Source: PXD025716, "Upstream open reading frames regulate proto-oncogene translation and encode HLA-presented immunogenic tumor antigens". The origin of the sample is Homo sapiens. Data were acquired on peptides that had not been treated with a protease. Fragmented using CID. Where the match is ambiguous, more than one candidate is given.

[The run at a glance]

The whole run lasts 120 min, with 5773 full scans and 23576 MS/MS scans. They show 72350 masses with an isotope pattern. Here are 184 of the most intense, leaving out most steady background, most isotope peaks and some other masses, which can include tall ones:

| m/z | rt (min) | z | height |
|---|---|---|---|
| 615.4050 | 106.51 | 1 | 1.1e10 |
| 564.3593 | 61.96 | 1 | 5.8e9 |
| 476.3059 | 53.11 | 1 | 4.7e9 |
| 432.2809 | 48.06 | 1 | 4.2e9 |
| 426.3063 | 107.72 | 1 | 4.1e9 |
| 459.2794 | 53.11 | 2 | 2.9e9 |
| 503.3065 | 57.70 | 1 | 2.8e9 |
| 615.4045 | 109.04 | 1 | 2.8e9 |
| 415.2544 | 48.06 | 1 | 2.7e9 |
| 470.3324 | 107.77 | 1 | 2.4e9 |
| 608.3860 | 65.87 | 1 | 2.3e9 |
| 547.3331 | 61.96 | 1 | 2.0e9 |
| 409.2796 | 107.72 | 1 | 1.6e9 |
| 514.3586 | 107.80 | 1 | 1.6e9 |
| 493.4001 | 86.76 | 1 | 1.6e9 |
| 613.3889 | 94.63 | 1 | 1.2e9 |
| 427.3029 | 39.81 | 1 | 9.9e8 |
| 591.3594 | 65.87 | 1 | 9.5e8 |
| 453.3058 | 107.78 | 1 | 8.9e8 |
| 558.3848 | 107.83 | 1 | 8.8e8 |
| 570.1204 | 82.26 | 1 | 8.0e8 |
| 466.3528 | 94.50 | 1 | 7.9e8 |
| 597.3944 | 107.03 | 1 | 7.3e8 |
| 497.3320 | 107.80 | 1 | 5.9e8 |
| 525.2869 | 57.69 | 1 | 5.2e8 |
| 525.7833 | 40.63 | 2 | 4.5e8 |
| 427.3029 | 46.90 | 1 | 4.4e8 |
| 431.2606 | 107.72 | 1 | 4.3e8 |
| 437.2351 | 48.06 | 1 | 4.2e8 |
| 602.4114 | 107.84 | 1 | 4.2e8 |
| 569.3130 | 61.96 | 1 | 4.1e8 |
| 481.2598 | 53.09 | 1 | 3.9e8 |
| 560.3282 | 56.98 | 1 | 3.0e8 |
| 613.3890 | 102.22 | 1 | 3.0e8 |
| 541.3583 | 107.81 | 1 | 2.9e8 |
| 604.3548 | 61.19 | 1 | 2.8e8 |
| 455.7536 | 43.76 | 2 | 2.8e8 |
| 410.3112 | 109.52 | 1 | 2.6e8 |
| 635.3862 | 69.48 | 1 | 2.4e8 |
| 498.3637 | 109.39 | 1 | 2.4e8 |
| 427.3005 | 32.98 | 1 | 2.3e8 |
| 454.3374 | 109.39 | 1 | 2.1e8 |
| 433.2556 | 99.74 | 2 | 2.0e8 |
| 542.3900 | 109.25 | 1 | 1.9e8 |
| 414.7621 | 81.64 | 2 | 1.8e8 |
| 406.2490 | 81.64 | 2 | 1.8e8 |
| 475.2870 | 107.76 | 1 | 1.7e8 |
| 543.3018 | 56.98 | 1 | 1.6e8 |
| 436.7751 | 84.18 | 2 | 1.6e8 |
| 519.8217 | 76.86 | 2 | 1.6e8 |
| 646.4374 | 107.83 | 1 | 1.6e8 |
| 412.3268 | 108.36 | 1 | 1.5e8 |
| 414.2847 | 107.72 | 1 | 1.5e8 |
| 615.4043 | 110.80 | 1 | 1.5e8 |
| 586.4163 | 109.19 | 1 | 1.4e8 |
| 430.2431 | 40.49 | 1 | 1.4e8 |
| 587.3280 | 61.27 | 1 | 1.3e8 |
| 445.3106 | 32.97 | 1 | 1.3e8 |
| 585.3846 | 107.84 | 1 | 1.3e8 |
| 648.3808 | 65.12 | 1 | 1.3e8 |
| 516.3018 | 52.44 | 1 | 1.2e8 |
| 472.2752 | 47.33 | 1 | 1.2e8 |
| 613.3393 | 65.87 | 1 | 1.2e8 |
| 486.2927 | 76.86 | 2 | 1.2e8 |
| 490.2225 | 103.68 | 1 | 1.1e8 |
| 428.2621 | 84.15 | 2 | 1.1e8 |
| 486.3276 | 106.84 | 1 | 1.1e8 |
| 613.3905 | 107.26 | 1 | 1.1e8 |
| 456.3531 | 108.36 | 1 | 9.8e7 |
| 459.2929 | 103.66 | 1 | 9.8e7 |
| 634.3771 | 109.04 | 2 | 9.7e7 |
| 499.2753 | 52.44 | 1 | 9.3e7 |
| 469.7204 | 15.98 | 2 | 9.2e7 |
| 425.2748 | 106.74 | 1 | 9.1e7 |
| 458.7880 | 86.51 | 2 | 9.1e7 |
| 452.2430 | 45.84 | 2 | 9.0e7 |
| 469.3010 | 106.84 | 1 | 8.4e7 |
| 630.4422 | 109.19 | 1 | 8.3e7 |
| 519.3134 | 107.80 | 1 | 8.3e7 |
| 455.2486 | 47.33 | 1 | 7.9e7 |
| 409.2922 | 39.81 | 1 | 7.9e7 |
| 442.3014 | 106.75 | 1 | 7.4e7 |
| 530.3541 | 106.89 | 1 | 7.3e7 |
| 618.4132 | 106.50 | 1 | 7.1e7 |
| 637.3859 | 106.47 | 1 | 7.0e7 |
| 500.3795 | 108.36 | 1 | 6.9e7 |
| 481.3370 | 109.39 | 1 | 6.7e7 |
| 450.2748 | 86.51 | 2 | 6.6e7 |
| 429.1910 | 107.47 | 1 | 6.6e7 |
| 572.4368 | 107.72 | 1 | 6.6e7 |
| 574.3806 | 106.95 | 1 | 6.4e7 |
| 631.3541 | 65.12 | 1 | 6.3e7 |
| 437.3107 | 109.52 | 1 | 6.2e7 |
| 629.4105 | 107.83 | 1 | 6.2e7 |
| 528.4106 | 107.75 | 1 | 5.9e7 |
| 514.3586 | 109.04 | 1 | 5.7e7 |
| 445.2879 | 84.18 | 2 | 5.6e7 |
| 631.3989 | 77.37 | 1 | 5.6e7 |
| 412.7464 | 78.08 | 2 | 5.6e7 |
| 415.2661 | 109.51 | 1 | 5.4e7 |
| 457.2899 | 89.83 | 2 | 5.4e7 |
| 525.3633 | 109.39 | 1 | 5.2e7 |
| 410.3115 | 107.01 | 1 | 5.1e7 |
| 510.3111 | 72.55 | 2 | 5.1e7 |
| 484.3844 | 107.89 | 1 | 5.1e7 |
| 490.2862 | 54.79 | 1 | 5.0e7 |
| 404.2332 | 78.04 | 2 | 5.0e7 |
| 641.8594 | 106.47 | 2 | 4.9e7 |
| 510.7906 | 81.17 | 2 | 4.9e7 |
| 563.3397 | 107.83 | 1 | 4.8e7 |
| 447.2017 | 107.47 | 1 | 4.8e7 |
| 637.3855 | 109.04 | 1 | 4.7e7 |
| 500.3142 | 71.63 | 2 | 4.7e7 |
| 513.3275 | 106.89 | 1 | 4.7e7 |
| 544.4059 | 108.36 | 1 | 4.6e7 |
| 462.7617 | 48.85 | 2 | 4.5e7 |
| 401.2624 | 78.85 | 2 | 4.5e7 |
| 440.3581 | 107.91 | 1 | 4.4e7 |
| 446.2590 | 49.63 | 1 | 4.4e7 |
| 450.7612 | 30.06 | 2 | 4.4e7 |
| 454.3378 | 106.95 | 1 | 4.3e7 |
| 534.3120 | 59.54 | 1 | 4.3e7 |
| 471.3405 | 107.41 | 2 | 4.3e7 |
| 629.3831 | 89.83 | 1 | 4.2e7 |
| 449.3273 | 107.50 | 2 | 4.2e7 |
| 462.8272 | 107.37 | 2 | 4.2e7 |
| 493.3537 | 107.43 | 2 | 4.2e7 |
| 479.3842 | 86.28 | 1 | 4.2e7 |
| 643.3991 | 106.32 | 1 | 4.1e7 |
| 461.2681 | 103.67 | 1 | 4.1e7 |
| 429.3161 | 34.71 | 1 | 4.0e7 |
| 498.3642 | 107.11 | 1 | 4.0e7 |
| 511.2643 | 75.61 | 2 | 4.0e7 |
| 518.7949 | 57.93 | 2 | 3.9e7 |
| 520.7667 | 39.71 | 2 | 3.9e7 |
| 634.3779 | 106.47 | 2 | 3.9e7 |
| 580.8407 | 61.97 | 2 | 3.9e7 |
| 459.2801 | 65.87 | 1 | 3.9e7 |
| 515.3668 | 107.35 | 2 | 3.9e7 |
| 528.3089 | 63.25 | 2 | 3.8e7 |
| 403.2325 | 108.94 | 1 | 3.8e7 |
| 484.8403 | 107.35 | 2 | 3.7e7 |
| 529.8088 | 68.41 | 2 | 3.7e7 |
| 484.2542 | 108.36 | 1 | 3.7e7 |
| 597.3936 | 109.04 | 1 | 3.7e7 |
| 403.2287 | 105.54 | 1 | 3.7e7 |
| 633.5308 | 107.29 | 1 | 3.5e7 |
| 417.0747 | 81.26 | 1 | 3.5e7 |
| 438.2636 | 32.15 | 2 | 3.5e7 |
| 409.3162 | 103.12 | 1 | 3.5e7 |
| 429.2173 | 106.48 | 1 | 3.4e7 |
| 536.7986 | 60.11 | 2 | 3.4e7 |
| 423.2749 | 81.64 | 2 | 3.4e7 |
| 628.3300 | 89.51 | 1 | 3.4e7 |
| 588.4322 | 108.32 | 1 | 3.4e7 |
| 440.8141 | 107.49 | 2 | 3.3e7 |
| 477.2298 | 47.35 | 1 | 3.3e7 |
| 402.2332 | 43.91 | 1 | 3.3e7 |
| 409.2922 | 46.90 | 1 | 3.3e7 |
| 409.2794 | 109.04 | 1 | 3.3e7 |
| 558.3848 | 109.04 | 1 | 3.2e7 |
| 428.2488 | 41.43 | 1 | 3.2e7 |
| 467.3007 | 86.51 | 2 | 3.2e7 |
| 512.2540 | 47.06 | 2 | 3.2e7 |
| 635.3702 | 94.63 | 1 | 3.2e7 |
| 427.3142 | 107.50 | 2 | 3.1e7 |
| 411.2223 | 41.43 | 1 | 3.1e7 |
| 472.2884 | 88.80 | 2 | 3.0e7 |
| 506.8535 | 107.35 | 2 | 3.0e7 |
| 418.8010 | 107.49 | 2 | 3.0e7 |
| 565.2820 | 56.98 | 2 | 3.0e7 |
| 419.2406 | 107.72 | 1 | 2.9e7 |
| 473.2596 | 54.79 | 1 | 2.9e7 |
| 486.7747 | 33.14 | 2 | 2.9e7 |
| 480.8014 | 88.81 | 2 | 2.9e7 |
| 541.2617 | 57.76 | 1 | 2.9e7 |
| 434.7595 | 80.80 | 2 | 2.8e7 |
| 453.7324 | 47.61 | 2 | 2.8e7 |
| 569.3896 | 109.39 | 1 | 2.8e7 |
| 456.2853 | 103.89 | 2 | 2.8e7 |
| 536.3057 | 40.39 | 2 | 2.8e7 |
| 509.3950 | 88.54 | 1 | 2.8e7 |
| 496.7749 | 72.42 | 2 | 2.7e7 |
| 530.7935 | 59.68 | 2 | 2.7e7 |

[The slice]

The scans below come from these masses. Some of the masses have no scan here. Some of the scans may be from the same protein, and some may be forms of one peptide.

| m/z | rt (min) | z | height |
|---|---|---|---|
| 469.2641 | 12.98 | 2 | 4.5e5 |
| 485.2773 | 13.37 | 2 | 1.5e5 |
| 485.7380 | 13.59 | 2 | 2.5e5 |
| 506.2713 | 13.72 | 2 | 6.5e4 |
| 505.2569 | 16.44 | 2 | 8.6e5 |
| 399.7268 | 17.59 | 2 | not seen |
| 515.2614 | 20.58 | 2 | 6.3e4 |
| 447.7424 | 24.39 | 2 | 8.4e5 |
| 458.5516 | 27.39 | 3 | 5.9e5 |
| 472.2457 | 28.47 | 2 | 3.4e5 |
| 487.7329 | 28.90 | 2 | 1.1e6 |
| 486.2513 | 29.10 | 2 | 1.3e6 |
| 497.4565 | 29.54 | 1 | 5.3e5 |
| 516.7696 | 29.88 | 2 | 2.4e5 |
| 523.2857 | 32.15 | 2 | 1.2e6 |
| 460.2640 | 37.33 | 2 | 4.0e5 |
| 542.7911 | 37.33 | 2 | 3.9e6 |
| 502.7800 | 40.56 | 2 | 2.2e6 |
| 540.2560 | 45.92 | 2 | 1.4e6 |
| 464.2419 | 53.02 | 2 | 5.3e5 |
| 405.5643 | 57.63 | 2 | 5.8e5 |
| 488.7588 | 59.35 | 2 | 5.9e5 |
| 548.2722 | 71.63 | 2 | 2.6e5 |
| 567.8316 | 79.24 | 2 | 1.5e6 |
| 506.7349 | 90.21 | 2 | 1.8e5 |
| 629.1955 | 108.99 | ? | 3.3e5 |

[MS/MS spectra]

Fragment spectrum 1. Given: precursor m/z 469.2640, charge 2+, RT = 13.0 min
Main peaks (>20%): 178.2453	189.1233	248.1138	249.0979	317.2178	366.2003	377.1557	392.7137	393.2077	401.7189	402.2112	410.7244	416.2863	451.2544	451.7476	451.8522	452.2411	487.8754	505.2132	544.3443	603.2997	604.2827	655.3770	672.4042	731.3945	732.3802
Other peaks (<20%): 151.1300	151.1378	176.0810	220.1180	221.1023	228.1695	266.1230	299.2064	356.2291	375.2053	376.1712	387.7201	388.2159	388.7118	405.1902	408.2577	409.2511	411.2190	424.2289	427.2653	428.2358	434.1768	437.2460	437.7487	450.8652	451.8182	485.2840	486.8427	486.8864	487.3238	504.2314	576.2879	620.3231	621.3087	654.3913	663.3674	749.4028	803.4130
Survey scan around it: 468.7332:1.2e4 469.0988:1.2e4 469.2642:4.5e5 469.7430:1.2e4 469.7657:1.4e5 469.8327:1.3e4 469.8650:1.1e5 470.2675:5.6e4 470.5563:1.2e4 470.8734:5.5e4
Assignments: {"y2+": 189.12, "int VK": 228.17, "b2-H2O+": 248.11, "b2-NH3+": 249.10, "b2+": 266.12, "y3-H2O+": 299.21, "y3+": 317.22, "int GAVK": 356.23, "b7-H2O++": 366.20, "b7++": 375.21, "b3-H2O+": 376.17, "b3-NH3+": 377.16, "b8-H2O++": 401.72, "b8-NH3++": 402.21, "b8++": 410.72, "y4+": 416.29, "b4-NH3+": 434.18, "y5+": 487.32, "b5-H2O+": 504.23, "b5-NH3+": 505.21, "y6+": 544.34, "b6-H2O+": 603.30, "b6-NH3+": 604.28, "b6+": 621.31, "y7-NH3+": 655.38, "y7+": 672.40, "b7-H2O+": 731.39, "b7-NH3+": 732.38, "b7+": 749.40, "b8-NH3+": 803.41}
Hits:
  QHQGAVKAV (very high)

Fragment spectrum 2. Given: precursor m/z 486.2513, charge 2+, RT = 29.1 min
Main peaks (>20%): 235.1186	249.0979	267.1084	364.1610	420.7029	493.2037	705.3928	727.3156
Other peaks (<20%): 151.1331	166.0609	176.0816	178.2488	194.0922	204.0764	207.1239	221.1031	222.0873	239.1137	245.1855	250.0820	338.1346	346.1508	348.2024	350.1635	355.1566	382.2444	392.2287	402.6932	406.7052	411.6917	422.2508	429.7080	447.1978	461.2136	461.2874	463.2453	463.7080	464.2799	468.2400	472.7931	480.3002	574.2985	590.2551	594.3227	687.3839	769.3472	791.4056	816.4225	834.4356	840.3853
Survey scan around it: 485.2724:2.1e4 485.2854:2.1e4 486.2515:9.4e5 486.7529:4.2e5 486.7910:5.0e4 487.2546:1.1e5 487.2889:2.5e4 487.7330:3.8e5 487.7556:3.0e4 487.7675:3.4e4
Assignments: {"int PH-CO": 207.12, "int PH": 235.12, "a2+": 239.11, "y2+": 245.19, "b2-H2O+": 249.10, "b2+": 267.11, "b3-H2O+": 346.15, "int PHI": 348.20, "b6-H2O++": 355.16, "b3+": 364.16, "y3+": 382.24, "b7++": 420.70, "int PEPH": 461.21, "y4-H2O+": 461.29, "b4+": 493.20, "int PEPHI": 574.30, "b5+": 590.26, "y6-H2O+": 687.38, "y6+": 705.39, "b6+": 727.32, "y7-H2O+": 816.42, "y7+": 834.44}
Hits:
  HEPEPHIL (very high)

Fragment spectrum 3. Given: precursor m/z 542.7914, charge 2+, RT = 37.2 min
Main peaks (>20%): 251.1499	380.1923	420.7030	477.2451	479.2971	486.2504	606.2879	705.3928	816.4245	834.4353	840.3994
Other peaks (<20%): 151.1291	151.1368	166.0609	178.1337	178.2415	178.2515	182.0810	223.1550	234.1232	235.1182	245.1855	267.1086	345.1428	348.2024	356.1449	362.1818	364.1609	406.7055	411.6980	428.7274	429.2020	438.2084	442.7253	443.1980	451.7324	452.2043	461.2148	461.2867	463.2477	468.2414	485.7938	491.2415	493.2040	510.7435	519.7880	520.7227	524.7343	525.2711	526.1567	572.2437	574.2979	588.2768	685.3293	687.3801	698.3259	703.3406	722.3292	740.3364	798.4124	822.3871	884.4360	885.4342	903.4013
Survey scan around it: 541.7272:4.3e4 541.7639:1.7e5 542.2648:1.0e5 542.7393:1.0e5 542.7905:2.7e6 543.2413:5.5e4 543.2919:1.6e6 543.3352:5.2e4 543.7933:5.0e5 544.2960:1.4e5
Against scan 2, this peptide measures about 113.08 Da heavier. Recurring here: scan 2's y2+, y6+ and y7+. Moved by the same mass: that scan's b2+ to 380.19 (b3+ here), b3+ to 477.25 (b4+ here), b4+ to 606.29 (b5+ here), b5+ to 703.34 (b6+ here), b6+ to 840.40 (b7+ here).
Assignments: {"a2+": 223.16, "int PH": 235.12, "y2+": 245.19, "b2+": 251.15, "int HE": 267.11, "int PHI": 348.20, "int EPE": 356.14, "b3-H2O+": 362.18, "int HEP": 364.16, "b3+": 380.19, "b7-H2O++": 411.70, "b7++": 420.70, "int PEPH": 461.21, "y4-H2O+": 461.29, "b8-H2O++": 468.24, "b4+": 477.25, "y4+": 479.30, "y8++": 486.25, "int HEPE": 493.20, "int PEPHI": 574.30, "b5-H2O+": 588.28, "b5+": 606.29, "b6-H2O+": 685.33, "y6-H2O+": 687.38, "b6+": 703.34, "y6+": 705.39, "y7-H2O+": 816.42, "b7-H2O+": 822.39, "y7+": 834.44, "b7+": 840.40}
Hits:
  IHEPEPHIL (very high)

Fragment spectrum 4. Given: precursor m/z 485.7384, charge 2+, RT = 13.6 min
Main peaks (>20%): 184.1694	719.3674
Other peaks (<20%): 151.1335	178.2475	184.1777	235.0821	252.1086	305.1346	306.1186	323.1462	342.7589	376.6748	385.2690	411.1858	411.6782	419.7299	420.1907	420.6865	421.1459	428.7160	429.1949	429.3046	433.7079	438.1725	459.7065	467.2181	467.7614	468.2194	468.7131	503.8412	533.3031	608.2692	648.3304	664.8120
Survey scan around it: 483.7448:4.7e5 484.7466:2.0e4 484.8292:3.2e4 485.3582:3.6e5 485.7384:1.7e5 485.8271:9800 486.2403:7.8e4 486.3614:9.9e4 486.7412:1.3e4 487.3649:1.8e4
Assignments: {"b2-NH3+": 235.08, "b2+": 252.11, "b3-H2O+": 305.13, "b3-NH3+": 306.12, "b3+": 323.15, "b7++": 376.67, "b8-H2O++": 411.19, "b8-NH3++": 411.68, "b8++": 420.19, "b4-NH3+": 421.15, "y8++": 428.72, "b4+": 438.17, "y5+": 533.30, "y6+": 648.33, "y7+": 719.37}
Hits:
  NHADSRASL (very high)

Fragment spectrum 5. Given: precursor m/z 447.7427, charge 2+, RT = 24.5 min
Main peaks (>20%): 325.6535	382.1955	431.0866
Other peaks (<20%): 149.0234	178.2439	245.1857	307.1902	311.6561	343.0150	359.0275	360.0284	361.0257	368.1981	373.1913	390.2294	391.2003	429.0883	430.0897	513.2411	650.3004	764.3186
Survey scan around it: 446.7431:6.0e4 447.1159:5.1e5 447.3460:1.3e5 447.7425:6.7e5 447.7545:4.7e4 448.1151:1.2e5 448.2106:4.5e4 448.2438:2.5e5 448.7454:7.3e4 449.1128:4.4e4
Assignments: {"y2+": 245.19, "b6++": 325.65, "b7-H2O++": 373.19, "b7++": 382.20, "y7++": 390.23, "b5+": 513.24, "b6+": 650.30}
Hits:
  DRSPGHIL (very high)

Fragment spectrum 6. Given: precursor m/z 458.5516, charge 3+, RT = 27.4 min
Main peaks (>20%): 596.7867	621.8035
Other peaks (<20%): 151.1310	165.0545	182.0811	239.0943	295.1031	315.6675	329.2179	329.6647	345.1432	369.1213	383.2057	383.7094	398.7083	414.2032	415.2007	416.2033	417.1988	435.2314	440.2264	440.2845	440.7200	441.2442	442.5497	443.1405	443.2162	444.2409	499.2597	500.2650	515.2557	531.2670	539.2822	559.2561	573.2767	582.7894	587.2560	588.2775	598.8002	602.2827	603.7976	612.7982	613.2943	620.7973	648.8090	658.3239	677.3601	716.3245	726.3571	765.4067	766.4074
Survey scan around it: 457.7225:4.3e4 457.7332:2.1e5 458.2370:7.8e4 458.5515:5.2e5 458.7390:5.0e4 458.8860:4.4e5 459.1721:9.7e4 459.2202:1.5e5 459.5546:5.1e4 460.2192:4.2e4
Assignments: {"y1+": 182.08, "b6++": 329.66, "y2+": 345.14, "b9++": 515.26, "b5+": 559.26, "y9++": 573.28, "b10-NH3++": 588.28, "b10++": 596.79, "y4+": 602.28, "y10-H2O++": 612.80, "y10-NH3++": 613.29, "y10++": 621.80, "b6+": 658.32, "y5+": 716.32}
Hits:
  MPKSDVNKEYY (very high)

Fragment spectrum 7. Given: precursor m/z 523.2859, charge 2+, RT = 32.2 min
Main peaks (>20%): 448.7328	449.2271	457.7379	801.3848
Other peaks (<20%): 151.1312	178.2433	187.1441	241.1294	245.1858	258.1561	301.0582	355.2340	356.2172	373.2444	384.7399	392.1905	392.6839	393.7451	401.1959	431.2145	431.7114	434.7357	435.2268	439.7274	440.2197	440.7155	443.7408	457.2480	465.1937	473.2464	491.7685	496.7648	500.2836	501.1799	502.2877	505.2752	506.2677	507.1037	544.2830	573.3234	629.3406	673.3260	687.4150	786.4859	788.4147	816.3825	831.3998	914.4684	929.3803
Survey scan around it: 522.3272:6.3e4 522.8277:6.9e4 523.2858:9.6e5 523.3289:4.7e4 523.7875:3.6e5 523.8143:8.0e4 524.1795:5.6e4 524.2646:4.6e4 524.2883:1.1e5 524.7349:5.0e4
Assignments: {"b2-NH3+": 241.13, "y2+": 245.19, "b2+": 258.16, "y3-H2O+": 355.23, "y3-NH3+": 356.22, "y3+": 373.24, "b7-H2O++": 392.19, "b7-NH3++": 392.68, "b7++": 401.20, "b8-H2O++": 448.73, "b8-NH3++": 449.23, "b8++": 457.74, "b4+": 473.25, "y4+": 502.29, "b5+": 544.28, "y5+": 573.32, "b6+": 673.33, "y7+": 788.41, "b7+": 801.38, "b8+": 914.47}
Hits:
  TRSQAEQLL (very high)

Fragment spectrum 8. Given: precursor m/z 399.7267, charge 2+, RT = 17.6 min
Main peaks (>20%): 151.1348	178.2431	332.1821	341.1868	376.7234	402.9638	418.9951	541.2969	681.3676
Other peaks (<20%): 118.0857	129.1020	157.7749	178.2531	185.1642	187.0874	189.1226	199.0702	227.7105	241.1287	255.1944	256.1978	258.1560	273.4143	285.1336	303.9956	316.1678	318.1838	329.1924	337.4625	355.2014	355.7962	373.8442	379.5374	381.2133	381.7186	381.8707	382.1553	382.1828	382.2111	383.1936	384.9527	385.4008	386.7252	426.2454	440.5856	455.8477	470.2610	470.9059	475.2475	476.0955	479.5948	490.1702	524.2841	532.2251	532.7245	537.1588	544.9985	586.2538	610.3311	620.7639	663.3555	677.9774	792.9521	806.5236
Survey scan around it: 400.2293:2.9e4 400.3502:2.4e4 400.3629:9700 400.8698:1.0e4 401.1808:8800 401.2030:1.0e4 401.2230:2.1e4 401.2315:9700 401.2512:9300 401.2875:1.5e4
Assignments: {"y1+": 118.09, "y2+": 189.12, "b2-NH3+": 241.13, "b2+": 258.16, "b3+": 329.19, "b7-H2O++": 332.18, "b7++": 341.19, "b4+": 426.25, "y5+": 470.26, "y6+": 541.30, "b6+": 610.33, "b7-H2O+": 663.36, "b7+": 681.37}
Hits:
  TRAPPSAV (very high)

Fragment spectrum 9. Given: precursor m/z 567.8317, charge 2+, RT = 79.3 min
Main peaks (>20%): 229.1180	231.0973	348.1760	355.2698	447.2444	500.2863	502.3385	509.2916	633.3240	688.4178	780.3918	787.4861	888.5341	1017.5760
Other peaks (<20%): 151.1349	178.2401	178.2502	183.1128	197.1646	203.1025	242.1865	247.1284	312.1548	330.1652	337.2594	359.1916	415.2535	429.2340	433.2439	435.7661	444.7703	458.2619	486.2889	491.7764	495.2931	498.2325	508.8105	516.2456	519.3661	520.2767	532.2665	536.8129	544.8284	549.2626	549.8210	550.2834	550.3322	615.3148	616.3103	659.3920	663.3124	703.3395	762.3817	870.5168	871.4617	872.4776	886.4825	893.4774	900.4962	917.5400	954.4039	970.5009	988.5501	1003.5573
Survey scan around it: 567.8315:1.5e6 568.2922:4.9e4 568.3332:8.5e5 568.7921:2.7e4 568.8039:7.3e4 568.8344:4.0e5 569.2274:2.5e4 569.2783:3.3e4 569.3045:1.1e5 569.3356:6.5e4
Assignments: {"int TE-CO": 203.10, "y2-H2O+": 229.12, "int TE": 231.10, "b2+": 242.19, "y2+": 247.13, "y3-H2O+": 330.17, "b3-H2O+": 337.26, "y3+": 348.18, "b3+": 355.27, "y4-H2O+": 429.23, "b7-H2O++": 435.77, "b7++": 444.77, "y4+": 447.24, "b8-H2O++": 500.29, "b4+": 502.34, "b8++": 509.29, "int WVTE": 516.25, "y5-H2O+": 615.31, "y5+": 633.32, "b5+": 688.42, "y6-H2O+": 762.38, "y6+": 780.39, "b6+": 787.49, "b7-H2O+": 870.52, "b7+": 888.53, "y7+": 893.48, "y8-H2O+": 988.55, "b8+": 1017.58}
Hits:
  KLLFWVTEV (very high)

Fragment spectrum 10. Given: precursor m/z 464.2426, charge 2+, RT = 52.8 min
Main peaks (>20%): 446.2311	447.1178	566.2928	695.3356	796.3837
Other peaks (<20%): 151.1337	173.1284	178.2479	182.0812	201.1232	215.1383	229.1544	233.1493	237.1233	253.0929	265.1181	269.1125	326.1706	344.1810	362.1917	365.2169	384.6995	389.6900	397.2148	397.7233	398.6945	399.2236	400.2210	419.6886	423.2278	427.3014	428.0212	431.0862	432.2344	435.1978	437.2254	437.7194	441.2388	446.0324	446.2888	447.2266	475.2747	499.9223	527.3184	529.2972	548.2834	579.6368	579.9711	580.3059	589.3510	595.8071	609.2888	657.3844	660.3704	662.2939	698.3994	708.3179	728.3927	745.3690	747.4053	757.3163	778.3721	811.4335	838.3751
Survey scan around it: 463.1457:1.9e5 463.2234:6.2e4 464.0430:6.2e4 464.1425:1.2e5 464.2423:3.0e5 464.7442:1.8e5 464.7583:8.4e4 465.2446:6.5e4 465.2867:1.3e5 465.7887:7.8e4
Assignments: {"y2-H2O+": 215.14, "y2+": 233.15, "b2+": 253.09, "y3-H2O+": 344.18, "y3+": 362.19, "b7-H2O++": 389.69, "y7-H2O++": 397.72, "b7++": 398.69, "b4-H2O+": 435.20, "y4+": 475.27, "b5-H2O+": 548.28, "b5+": 566.29, "y6-H2O+": 657.38, "b6+": 695.34, "b7-H2O+": 778.37, "b7+": 796.38}
Hits:
  DHSIIETL (very high)

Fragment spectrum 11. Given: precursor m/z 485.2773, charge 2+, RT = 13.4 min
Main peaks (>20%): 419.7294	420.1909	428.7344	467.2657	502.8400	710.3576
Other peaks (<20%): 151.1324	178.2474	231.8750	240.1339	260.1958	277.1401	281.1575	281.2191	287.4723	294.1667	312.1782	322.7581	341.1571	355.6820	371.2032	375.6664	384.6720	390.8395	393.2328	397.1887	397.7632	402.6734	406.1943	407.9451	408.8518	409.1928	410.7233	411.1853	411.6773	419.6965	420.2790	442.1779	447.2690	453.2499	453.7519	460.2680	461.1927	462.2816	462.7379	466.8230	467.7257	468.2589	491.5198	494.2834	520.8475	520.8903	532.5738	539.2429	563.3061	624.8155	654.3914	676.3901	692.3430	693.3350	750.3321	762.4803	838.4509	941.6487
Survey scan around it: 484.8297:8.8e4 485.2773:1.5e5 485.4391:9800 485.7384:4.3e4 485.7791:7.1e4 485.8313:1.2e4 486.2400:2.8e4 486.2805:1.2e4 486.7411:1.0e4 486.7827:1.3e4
Assignments: {"y2+": 260.20, "b2-NH3+": 277.14, "b2+": 294.17, "b6++": 355.68, "b3+": 393.23, "b7-H2O++": 410.72, "b7++": 419.73, "b4+": 494.28, "b5-H2O+": 563.31, "y6+": 676.39, "b6-H2O+": 692.34, "b6-NH3+": 693.34, "b6+": 710.36, "b7+": 838.45}
Hits:
  HRVTSEKL (very high)

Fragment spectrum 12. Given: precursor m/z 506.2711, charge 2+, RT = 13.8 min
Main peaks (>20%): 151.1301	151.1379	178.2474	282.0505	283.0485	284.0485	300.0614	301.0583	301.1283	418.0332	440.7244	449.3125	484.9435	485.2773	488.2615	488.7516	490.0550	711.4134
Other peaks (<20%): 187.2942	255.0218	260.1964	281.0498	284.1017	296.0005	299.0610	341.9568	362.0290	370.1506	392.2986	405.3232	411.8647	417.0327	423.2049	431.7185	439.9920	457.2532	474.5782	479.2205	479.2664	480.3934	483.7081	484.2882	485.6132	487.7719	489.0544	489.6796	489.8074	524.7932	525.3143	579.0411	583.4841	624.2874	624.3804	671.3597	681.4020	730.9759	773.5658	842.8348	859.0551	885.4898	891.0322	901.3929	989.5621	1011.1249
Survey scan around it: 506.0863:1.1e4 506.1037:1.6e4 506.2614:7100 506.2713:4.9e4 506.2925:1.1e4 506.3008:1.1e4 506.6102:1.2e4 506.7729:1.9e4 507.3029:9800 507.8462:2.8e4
Assignments: {"y2+": 260.20, "b2+": 301.13, "b3-H2O+": 370.15, "b7-H2O++": 431.72, "b7++": 440.72, "y4+": 525.31, "b5+": 624.29, "y5+": 624.38, "y6+": 711.41}
Hits:
  YHSVHQKL (very high)

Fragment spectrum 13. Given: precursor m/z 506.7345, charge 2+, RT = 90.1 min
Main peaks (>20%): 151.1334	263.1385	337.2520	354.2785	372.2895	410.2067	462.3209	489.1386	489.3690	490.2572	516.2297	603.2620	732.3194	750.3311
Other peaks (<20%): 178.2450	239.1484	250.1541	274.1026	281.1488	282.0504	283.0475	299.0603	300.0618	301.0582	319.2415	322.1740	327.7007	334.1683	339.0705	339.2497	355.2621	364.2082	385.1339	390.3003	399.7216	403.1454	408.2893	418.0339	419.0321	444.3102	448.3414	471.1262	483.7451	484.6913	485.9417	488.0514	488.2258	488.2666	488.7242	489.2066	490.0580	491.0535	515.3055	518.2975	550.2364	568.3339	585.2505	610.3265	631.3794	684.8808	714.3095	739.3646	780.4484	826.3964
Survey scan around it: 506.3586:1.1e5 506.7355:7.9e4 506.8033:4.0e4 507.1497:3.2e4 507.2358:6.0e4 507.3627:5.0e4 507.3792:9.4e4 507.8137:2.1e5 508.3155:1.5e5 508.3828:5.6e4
Assignments: {"y2+": 263.14, "b3+": 274.10, "b4-H2O+": 385.13, "b4+": 403.15, "y3+": 410.21, "b5+": 516.23, "b6-H2O+": 585.25, "b6+": 603.26, "y5+": 610.33, "b7-H2O+": 732.32, "y6+": 739.36, "b7+": 750.33, "y7+": 826.40}
Hits:
  DASELSFPF (very high)

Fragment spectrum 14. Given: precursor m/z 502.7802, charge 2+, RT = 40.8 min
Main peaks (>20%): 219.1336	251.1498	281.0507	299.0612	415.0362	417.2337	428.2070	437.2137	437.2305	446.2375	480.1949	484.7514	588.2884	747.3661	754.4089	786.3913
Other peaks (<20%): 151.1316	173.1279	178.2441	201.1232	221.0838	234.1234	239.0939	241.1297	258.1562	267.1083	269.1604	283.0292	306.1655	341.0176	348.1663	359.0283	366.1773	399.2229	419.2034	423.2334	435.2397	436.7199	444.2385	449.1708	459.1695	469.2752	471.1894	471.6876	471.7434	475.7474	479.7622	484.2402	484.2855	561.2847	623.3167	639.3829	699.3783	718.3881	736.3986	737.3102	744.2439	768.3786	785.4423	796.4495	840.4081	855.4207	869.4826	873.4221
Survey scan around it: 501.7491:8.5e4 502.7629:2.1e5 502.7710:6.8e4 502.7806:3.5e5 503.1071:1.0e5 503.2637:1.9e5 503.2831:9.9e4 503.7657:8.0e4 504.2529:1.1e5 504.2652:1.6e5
Assignments: {"b2+": 251.15, "y2+": 269.16, "b3-H2O+": 348.17, "b3+": 366.18, "b8++": 437.23, "y8++": 446.24, "y4+": 469.28, "y6+": 639.38, "b7-H2O+": 718.39, "b7+": 736.40, "y7+": 754.41}
Hits:
  IHDGLTVHL (very high)

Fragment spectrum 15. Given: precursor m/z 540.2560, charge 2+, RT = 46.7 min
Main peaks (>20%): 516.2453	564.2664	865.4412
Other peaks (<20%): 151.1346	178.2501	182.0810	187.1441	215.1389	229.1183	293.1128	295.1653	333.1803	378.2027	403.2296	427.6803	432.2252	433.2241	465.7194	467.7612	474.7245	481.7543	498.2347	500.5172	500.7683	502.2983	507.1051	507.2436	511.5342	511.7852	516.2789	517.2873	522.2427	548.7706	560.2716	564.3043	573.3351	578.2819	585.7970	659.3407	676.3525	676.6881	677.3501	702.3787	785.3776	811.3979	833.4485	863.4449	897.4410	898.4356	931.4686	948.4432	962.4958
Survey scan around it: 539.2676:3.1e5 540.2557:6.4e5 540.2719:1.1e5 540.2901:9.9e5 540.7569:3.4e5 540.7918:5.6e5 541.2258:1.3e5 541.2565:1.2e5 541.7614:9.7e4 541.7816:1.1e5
Assignments: {"y1+": 182.08, "b5-H2O+": 498.23, "b5+": 516.25, "y5+": 564.27, "b8+": 811.40, "b9+": 898.44}
Hits:
  APPSYPPTSY (high)

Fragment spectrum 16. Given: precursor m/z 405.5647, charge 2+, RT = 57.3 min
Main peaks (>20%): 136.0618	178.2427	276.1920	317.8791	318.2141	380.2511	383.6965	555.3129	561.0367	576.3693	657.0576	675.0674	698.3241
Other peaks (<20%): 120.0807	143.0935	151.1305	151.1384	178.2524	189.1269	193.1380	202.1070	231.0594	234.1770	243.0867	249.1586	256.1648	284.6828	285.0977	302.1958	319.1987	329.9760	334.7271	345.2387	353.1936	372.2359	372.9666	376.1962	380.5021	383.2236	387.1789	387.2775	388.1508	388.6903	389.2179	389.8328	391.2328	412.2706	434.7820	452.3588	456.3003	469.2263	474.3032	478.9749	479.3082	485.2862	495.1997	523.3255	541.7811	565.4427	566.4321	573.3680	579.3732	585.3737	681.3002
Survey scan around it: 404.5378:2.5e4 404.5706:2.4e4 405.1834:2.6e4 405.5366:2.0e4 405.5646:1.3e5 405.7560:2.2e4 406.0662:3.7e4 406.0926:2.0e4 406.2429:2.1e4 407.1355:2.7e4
Assignments: none made
Hits: no peptide assigned

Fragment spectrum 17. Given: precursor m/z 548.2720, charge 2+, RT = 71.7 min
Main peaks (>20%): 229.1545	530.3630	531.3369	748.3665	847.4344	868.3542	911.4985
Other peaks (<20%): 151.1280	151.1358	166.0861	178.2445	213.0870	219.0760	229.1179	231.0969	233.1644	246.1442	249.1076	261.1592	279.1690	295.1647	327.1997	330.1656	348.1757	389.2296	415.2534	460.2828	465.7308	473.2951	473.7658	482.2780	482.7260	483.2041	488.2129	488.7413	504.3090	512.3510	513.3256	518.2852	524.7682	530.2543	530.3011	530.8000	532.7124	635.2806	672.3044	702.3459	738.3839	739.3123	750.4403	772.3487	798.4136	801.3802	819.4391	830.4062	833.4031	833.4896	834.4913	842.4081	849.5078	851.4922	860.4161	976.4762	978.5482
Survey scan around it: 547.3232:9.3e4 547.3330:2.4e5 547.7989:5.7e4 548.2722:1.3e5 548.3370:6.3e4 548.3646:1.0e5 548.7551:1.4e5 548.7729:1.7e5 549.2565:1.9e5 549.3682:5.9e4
Assignments: {"y2-H2O+": 231.10, "y2+": 249.11, "y3-H2O+": 330.17, "y3+": 348.18, "b4+": 488.21, "b5+": 635.28, "b6+": 748.37, "a7+": 819.44, "b7-NH3+": 830.41, "y7-H2O+": 833.40, "b7+": 847.43, "b8+": 976.48}
Hits:
  FPNEFIVET (very high)

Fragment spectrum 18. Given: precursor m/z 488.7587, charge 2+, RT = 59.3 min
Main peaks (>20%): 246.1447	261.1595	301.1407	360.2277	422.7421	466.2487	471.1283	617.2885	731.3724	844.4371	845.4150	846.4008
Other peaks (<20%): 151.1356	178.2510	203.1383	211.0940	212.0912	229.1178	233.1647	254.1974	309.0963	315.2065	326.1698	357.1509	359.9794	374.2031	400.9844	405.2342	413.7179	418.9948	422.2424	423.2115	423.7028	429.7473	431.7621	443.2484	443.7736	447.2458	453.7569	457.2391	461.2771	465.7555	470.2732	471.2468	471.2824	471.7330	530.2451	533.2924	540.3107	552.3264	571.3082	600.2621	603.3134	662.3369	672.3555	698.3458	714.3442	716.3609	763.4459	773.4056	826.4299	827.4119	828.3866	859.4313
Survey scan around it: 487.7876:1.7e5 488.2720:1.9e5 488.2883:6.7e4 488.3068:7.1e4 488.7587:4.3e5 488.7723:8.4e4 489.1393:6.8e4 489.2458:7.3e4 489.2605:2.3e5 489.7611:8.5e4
Assignments: {"y2-NH3+": 229.12, "a2+": 233.16, "y2+": 246.14, "b2+": 261.16, "int NGAN": 357.15, "b3+": 360.23, "y4+": 374.20, "y6-NH3+": 600.26, "b5+": 603.31, "y6+": 617.29, "y7-H2O+": 698.35, "b7-NH3+": 714.34, "y7+": 716.36, "b7+": 731.37, "b8-H2O+": 827.41, "b8-NH3+": 828.39, "b8+": 845.42}
Hits:
  FLVENGANI (very high)
Another precursor seems to contribute: SLIEQTTAL/2 at m/z 488.27, with y2+ 203.14, y4+ 405.23, b4+ 443.25, y5+ 533.29, b5+ 571.31, y6+ 662.34, b6+ 672.36, b7+ 773.41, b8+ 844.44

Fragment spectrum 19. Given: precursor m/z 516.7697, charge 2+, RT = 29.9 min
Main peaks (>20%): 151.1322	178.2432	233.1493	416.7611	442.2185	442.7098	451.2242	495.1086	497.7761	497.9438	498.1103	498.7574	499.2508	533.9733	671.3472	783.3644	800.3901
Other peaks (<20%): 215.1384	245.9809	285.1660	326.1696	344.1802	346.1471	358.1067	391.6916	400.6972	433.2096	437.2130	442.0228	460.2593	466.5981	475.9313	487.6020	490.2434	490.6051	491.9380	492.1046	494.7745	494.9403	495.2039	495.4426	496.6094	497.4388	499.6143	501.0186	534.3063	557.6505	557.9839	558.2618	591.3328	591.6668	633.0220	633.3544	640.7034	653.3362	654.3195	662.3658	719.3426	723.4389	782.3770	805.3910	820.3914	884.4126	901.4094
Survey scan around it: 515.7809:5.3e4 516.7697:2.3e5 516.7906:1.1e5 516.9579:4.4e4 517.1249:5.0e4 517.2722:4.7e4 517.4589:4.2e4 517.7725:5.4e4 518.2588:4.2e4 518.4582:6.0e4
Assignments: {"y2-H2O+": 215.14, "y2+": 233.15, "b2+": 285.17, "y3-H2O+": 344.18, "b7-H2O++": 391.69, "b7++": 400.70, "b8-H2O++": 442.22, "b8-NH3++": 442.71, "b8++": 451.22, "b5+": 558.26, "b6-H2O+": 653.34, "b6-NH3+": 654.32, "b6+": 671.35, "b7-H2O+": 782.38, "b7-NH3+": 783.36, "b7+": 800.39, "b8-NH3+": 884.41}
Hits:
  QREGSIETL (very high)

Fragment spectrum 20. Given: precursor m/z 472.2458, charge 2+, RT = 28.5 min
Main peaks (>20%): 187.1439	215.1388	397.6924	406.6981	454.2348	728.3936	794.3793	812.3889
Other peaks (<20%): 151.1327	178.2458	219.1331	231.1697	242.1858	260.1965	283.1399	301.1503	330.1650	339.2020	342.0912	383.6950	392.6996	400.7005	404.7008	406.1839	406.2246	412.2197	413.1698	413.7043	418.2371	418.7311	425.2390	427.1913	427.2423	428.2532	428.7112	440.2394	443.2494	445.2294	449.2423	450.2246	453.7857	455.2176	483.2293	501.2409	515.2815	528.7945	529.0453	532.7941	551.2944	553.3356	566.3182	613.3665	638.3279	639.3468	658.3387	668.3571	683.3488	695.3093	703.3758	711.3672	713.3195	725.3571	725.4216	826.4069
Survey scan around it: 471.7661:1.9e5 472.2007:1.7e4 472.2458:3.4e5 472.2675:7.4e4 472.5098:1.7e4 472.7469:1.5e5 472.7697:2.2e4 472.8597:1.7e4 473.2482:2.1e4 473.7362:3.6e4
Assignments: {"y2+": 231.17, "b8-H2O++": 397.69, "b8++": 406.70, "y4-H2O+": 425.24, "y4+": 443.25, "b5-H2O+": 483.23, "b5+": 501.24, "y7+": 658.34, "b7-H2O+": 695.31, "b7+": 713.32, "b8-H2O+": 794.38, "b8+": 812.39}
Hits:
  ERAGSPDVL (high)
  REQSPDVL (very low)
More than one sequence is compatible with the scan.

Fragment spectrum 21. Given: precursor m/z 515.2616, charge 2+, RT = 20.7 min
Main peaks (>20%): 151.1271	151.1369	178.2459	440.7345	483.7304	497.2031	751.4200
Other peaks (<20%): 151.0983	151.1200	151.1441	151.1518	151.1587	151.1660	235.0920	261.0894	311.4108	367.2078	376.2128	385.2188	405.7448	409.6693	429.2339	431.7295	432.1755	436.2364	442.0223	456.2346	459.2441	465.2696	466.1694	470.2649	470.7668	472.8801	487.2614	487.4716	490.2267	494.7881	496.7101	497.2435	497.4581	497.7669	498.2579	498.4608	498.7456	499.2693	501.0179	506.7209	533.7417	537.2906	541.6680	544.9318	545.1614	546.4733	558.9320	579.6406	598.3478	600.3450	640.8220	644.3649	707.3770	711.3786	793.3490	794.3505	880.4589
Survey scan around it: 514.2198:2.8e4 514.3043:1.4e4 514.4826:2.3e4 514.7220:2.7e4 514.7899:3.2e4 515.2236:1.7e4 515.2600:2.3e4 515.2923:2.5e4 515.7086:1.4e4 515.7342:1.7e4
Assignments: {"y2-H2O+": 261.09, "b7-H2O++": 367.21, "b7++": 376.21, "b8-H2O++": 431.73, "b4+": 436.24, "b8++": 440.73, "b5+": 537.29, "b7+": 751.42, "b8+": 880.46}
Hits:
  HRAATTIEM (high)

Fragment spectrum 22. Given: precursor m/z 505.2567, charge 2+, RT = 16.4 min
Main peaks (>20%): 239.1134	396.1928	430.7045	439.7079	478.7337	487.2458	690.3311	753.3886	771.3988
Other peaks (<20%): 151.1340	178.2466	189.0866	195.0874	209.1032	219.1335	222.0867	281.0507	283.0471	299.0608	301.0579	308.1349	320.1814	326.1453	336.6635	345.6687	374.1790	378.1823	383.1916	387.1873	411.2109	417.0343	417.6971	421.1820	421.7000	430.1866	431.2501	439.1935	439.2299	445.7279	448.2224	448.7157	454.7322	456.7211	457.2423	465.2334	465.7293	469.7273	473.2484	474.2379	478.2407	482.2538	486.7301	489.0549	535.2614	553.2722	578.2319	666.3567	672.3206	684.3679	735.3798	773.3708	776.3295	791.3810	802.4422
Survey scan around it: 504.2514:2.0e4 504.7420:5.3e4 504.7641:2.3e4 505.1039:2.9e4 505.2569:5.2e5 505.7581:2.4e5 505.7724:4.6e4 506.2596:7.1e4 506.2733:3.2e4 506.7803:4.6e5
Assignments: {"int TS": 189.09, "y2+": 219.13, "b2+": 239.11, "b3-H2O+": 308.13, "y3+": 320.18, "b3+": 326.15, "b6-H2O++": 336.66, "b6++": 345.67, "b7-H2O++": 387.19, "b7++": 396.19, "b8-H2O++": 430.70, "y4-H2O+": 439.23, "b8++": 439.71, "y8-H2O++": 445.73, "y8++": 454.73, "y4+": 457.24, "b5-H2O+": 535.26, "b5+": 553.27, "y6-H2O+": 666.36, "b6-H2O+": 672.32, "y6+": 684.37, "b6+": 690.33, "y7-H2O+": 753.39, "y7+": 771.40, "b7-H2O+": 773.37, "b7+": 791.38}
Hits:
  THSNLHTSI (very high)

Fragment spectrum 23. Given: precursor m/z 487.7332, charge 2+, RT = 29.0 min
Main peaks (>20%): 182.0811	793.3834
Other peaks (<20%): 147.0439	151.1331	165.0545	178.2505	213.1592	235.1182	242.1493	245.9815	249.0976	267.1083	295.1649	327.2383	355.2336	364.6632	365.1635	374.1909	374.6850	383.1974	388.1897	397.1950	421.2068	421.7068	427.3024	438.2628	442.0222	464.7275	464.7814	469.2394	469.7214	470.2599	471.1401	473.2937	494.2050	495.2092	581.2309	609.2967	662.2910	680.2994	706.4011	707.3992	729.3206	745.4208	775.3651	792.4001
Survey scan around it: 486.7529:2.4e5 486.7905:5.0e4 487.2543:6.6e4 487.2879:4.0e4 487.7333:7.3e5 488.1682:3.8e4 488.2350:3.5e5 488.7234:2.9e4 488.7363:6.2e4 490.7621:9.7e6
Assignments: {"y1+": 182.08, "int VL": 213.16, "int PH": 235.12, "y2+": 295.16, "b8-H2O++": 388.19, "b8++": 397.20, "b6+": 581.23, "b7-H2O+": 662.29, "b7+": 680.30, "b8-H2O+": 775.37, "b8+": 793.38}
Hits:
  SPHSGDVLY (high)

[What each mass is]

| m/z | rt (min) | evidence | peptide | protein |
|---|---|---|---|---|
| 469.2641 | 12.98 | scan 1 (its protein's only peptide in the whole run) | QHQGAVKAV | CDC20 (rests on one peptide) |
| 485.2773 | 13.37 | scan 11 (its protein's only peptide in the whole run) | HRVTSEKL | FMC1 (rests on one peptide) |
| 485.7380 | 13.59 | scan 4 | NHADSRASL | DOCK10 |
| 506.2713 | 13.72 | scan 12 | YHSVHQKL | BBS2 |
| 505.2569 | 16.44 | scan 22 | THSNLHTSI | GIGYF2 |
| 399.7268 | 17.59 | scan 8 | TRAPPSAV | PYURF |
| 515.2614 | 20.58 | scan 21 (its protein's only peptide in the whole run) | HRAATTIEM | PPWD1 (rests on one peptide) |
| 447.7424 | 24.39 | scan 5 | DRSPGHIL | NMD3 |
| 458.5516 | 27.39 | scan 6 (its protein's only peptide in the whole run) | MPKSDVNKEYY | RBM22 (rests on one peptide) |
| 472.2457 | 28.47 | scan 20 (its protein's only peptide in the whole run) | ERAGSPDVL | ZNF740 (rests on one peptide) |
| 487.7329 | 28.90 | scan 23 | SPHSGDVLY | ETV6 |
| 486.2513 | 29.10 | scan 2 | HEPEPHIL | CKS2 (or a close relative) |
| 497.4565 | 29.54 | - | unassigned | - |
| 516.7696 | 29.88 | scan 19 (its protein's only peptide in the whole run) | QREGSIETL | BCAS3 (rests on one peptide) |
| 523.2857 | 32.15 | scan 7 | TRSQAEQLL | BTK |
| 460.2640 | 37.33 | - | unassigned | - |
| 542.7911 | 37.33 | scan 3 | IHEPEPHIL | CKS2 (or a close relative) |
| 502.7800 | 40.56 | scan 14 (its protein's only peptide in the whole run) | IHDGLTVHL | UBQLN1 (or a close relative) (rests on one peptide) |
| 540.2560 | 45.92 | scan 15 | APPSYPPTSY | EWSR1 |
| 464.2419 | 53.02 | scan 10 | DHSIIETL | HSP90AA1 |
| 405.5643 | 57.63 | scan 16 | unassigned | - |
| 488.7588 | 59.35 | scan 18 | FLVENGANI | PPP1R12A |
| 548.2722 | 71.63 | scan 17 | FPNEFIVET | ITM2A |
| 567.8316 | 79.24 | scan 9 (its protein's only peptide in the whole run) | KLLFWVTEV | NUP37 (rests on one peptide) |
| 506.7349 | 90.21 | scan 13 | DASELSFPF | TMPO |
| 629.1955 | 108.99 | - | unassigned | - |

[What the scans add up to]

- Scans 2 and 3: 2 peptides of Cyclin-dependent kinases regulatory subunit 2 (CKS2, P33552). These scans cover residues 59-67 of its 79 residues. Each could also come from a close relative.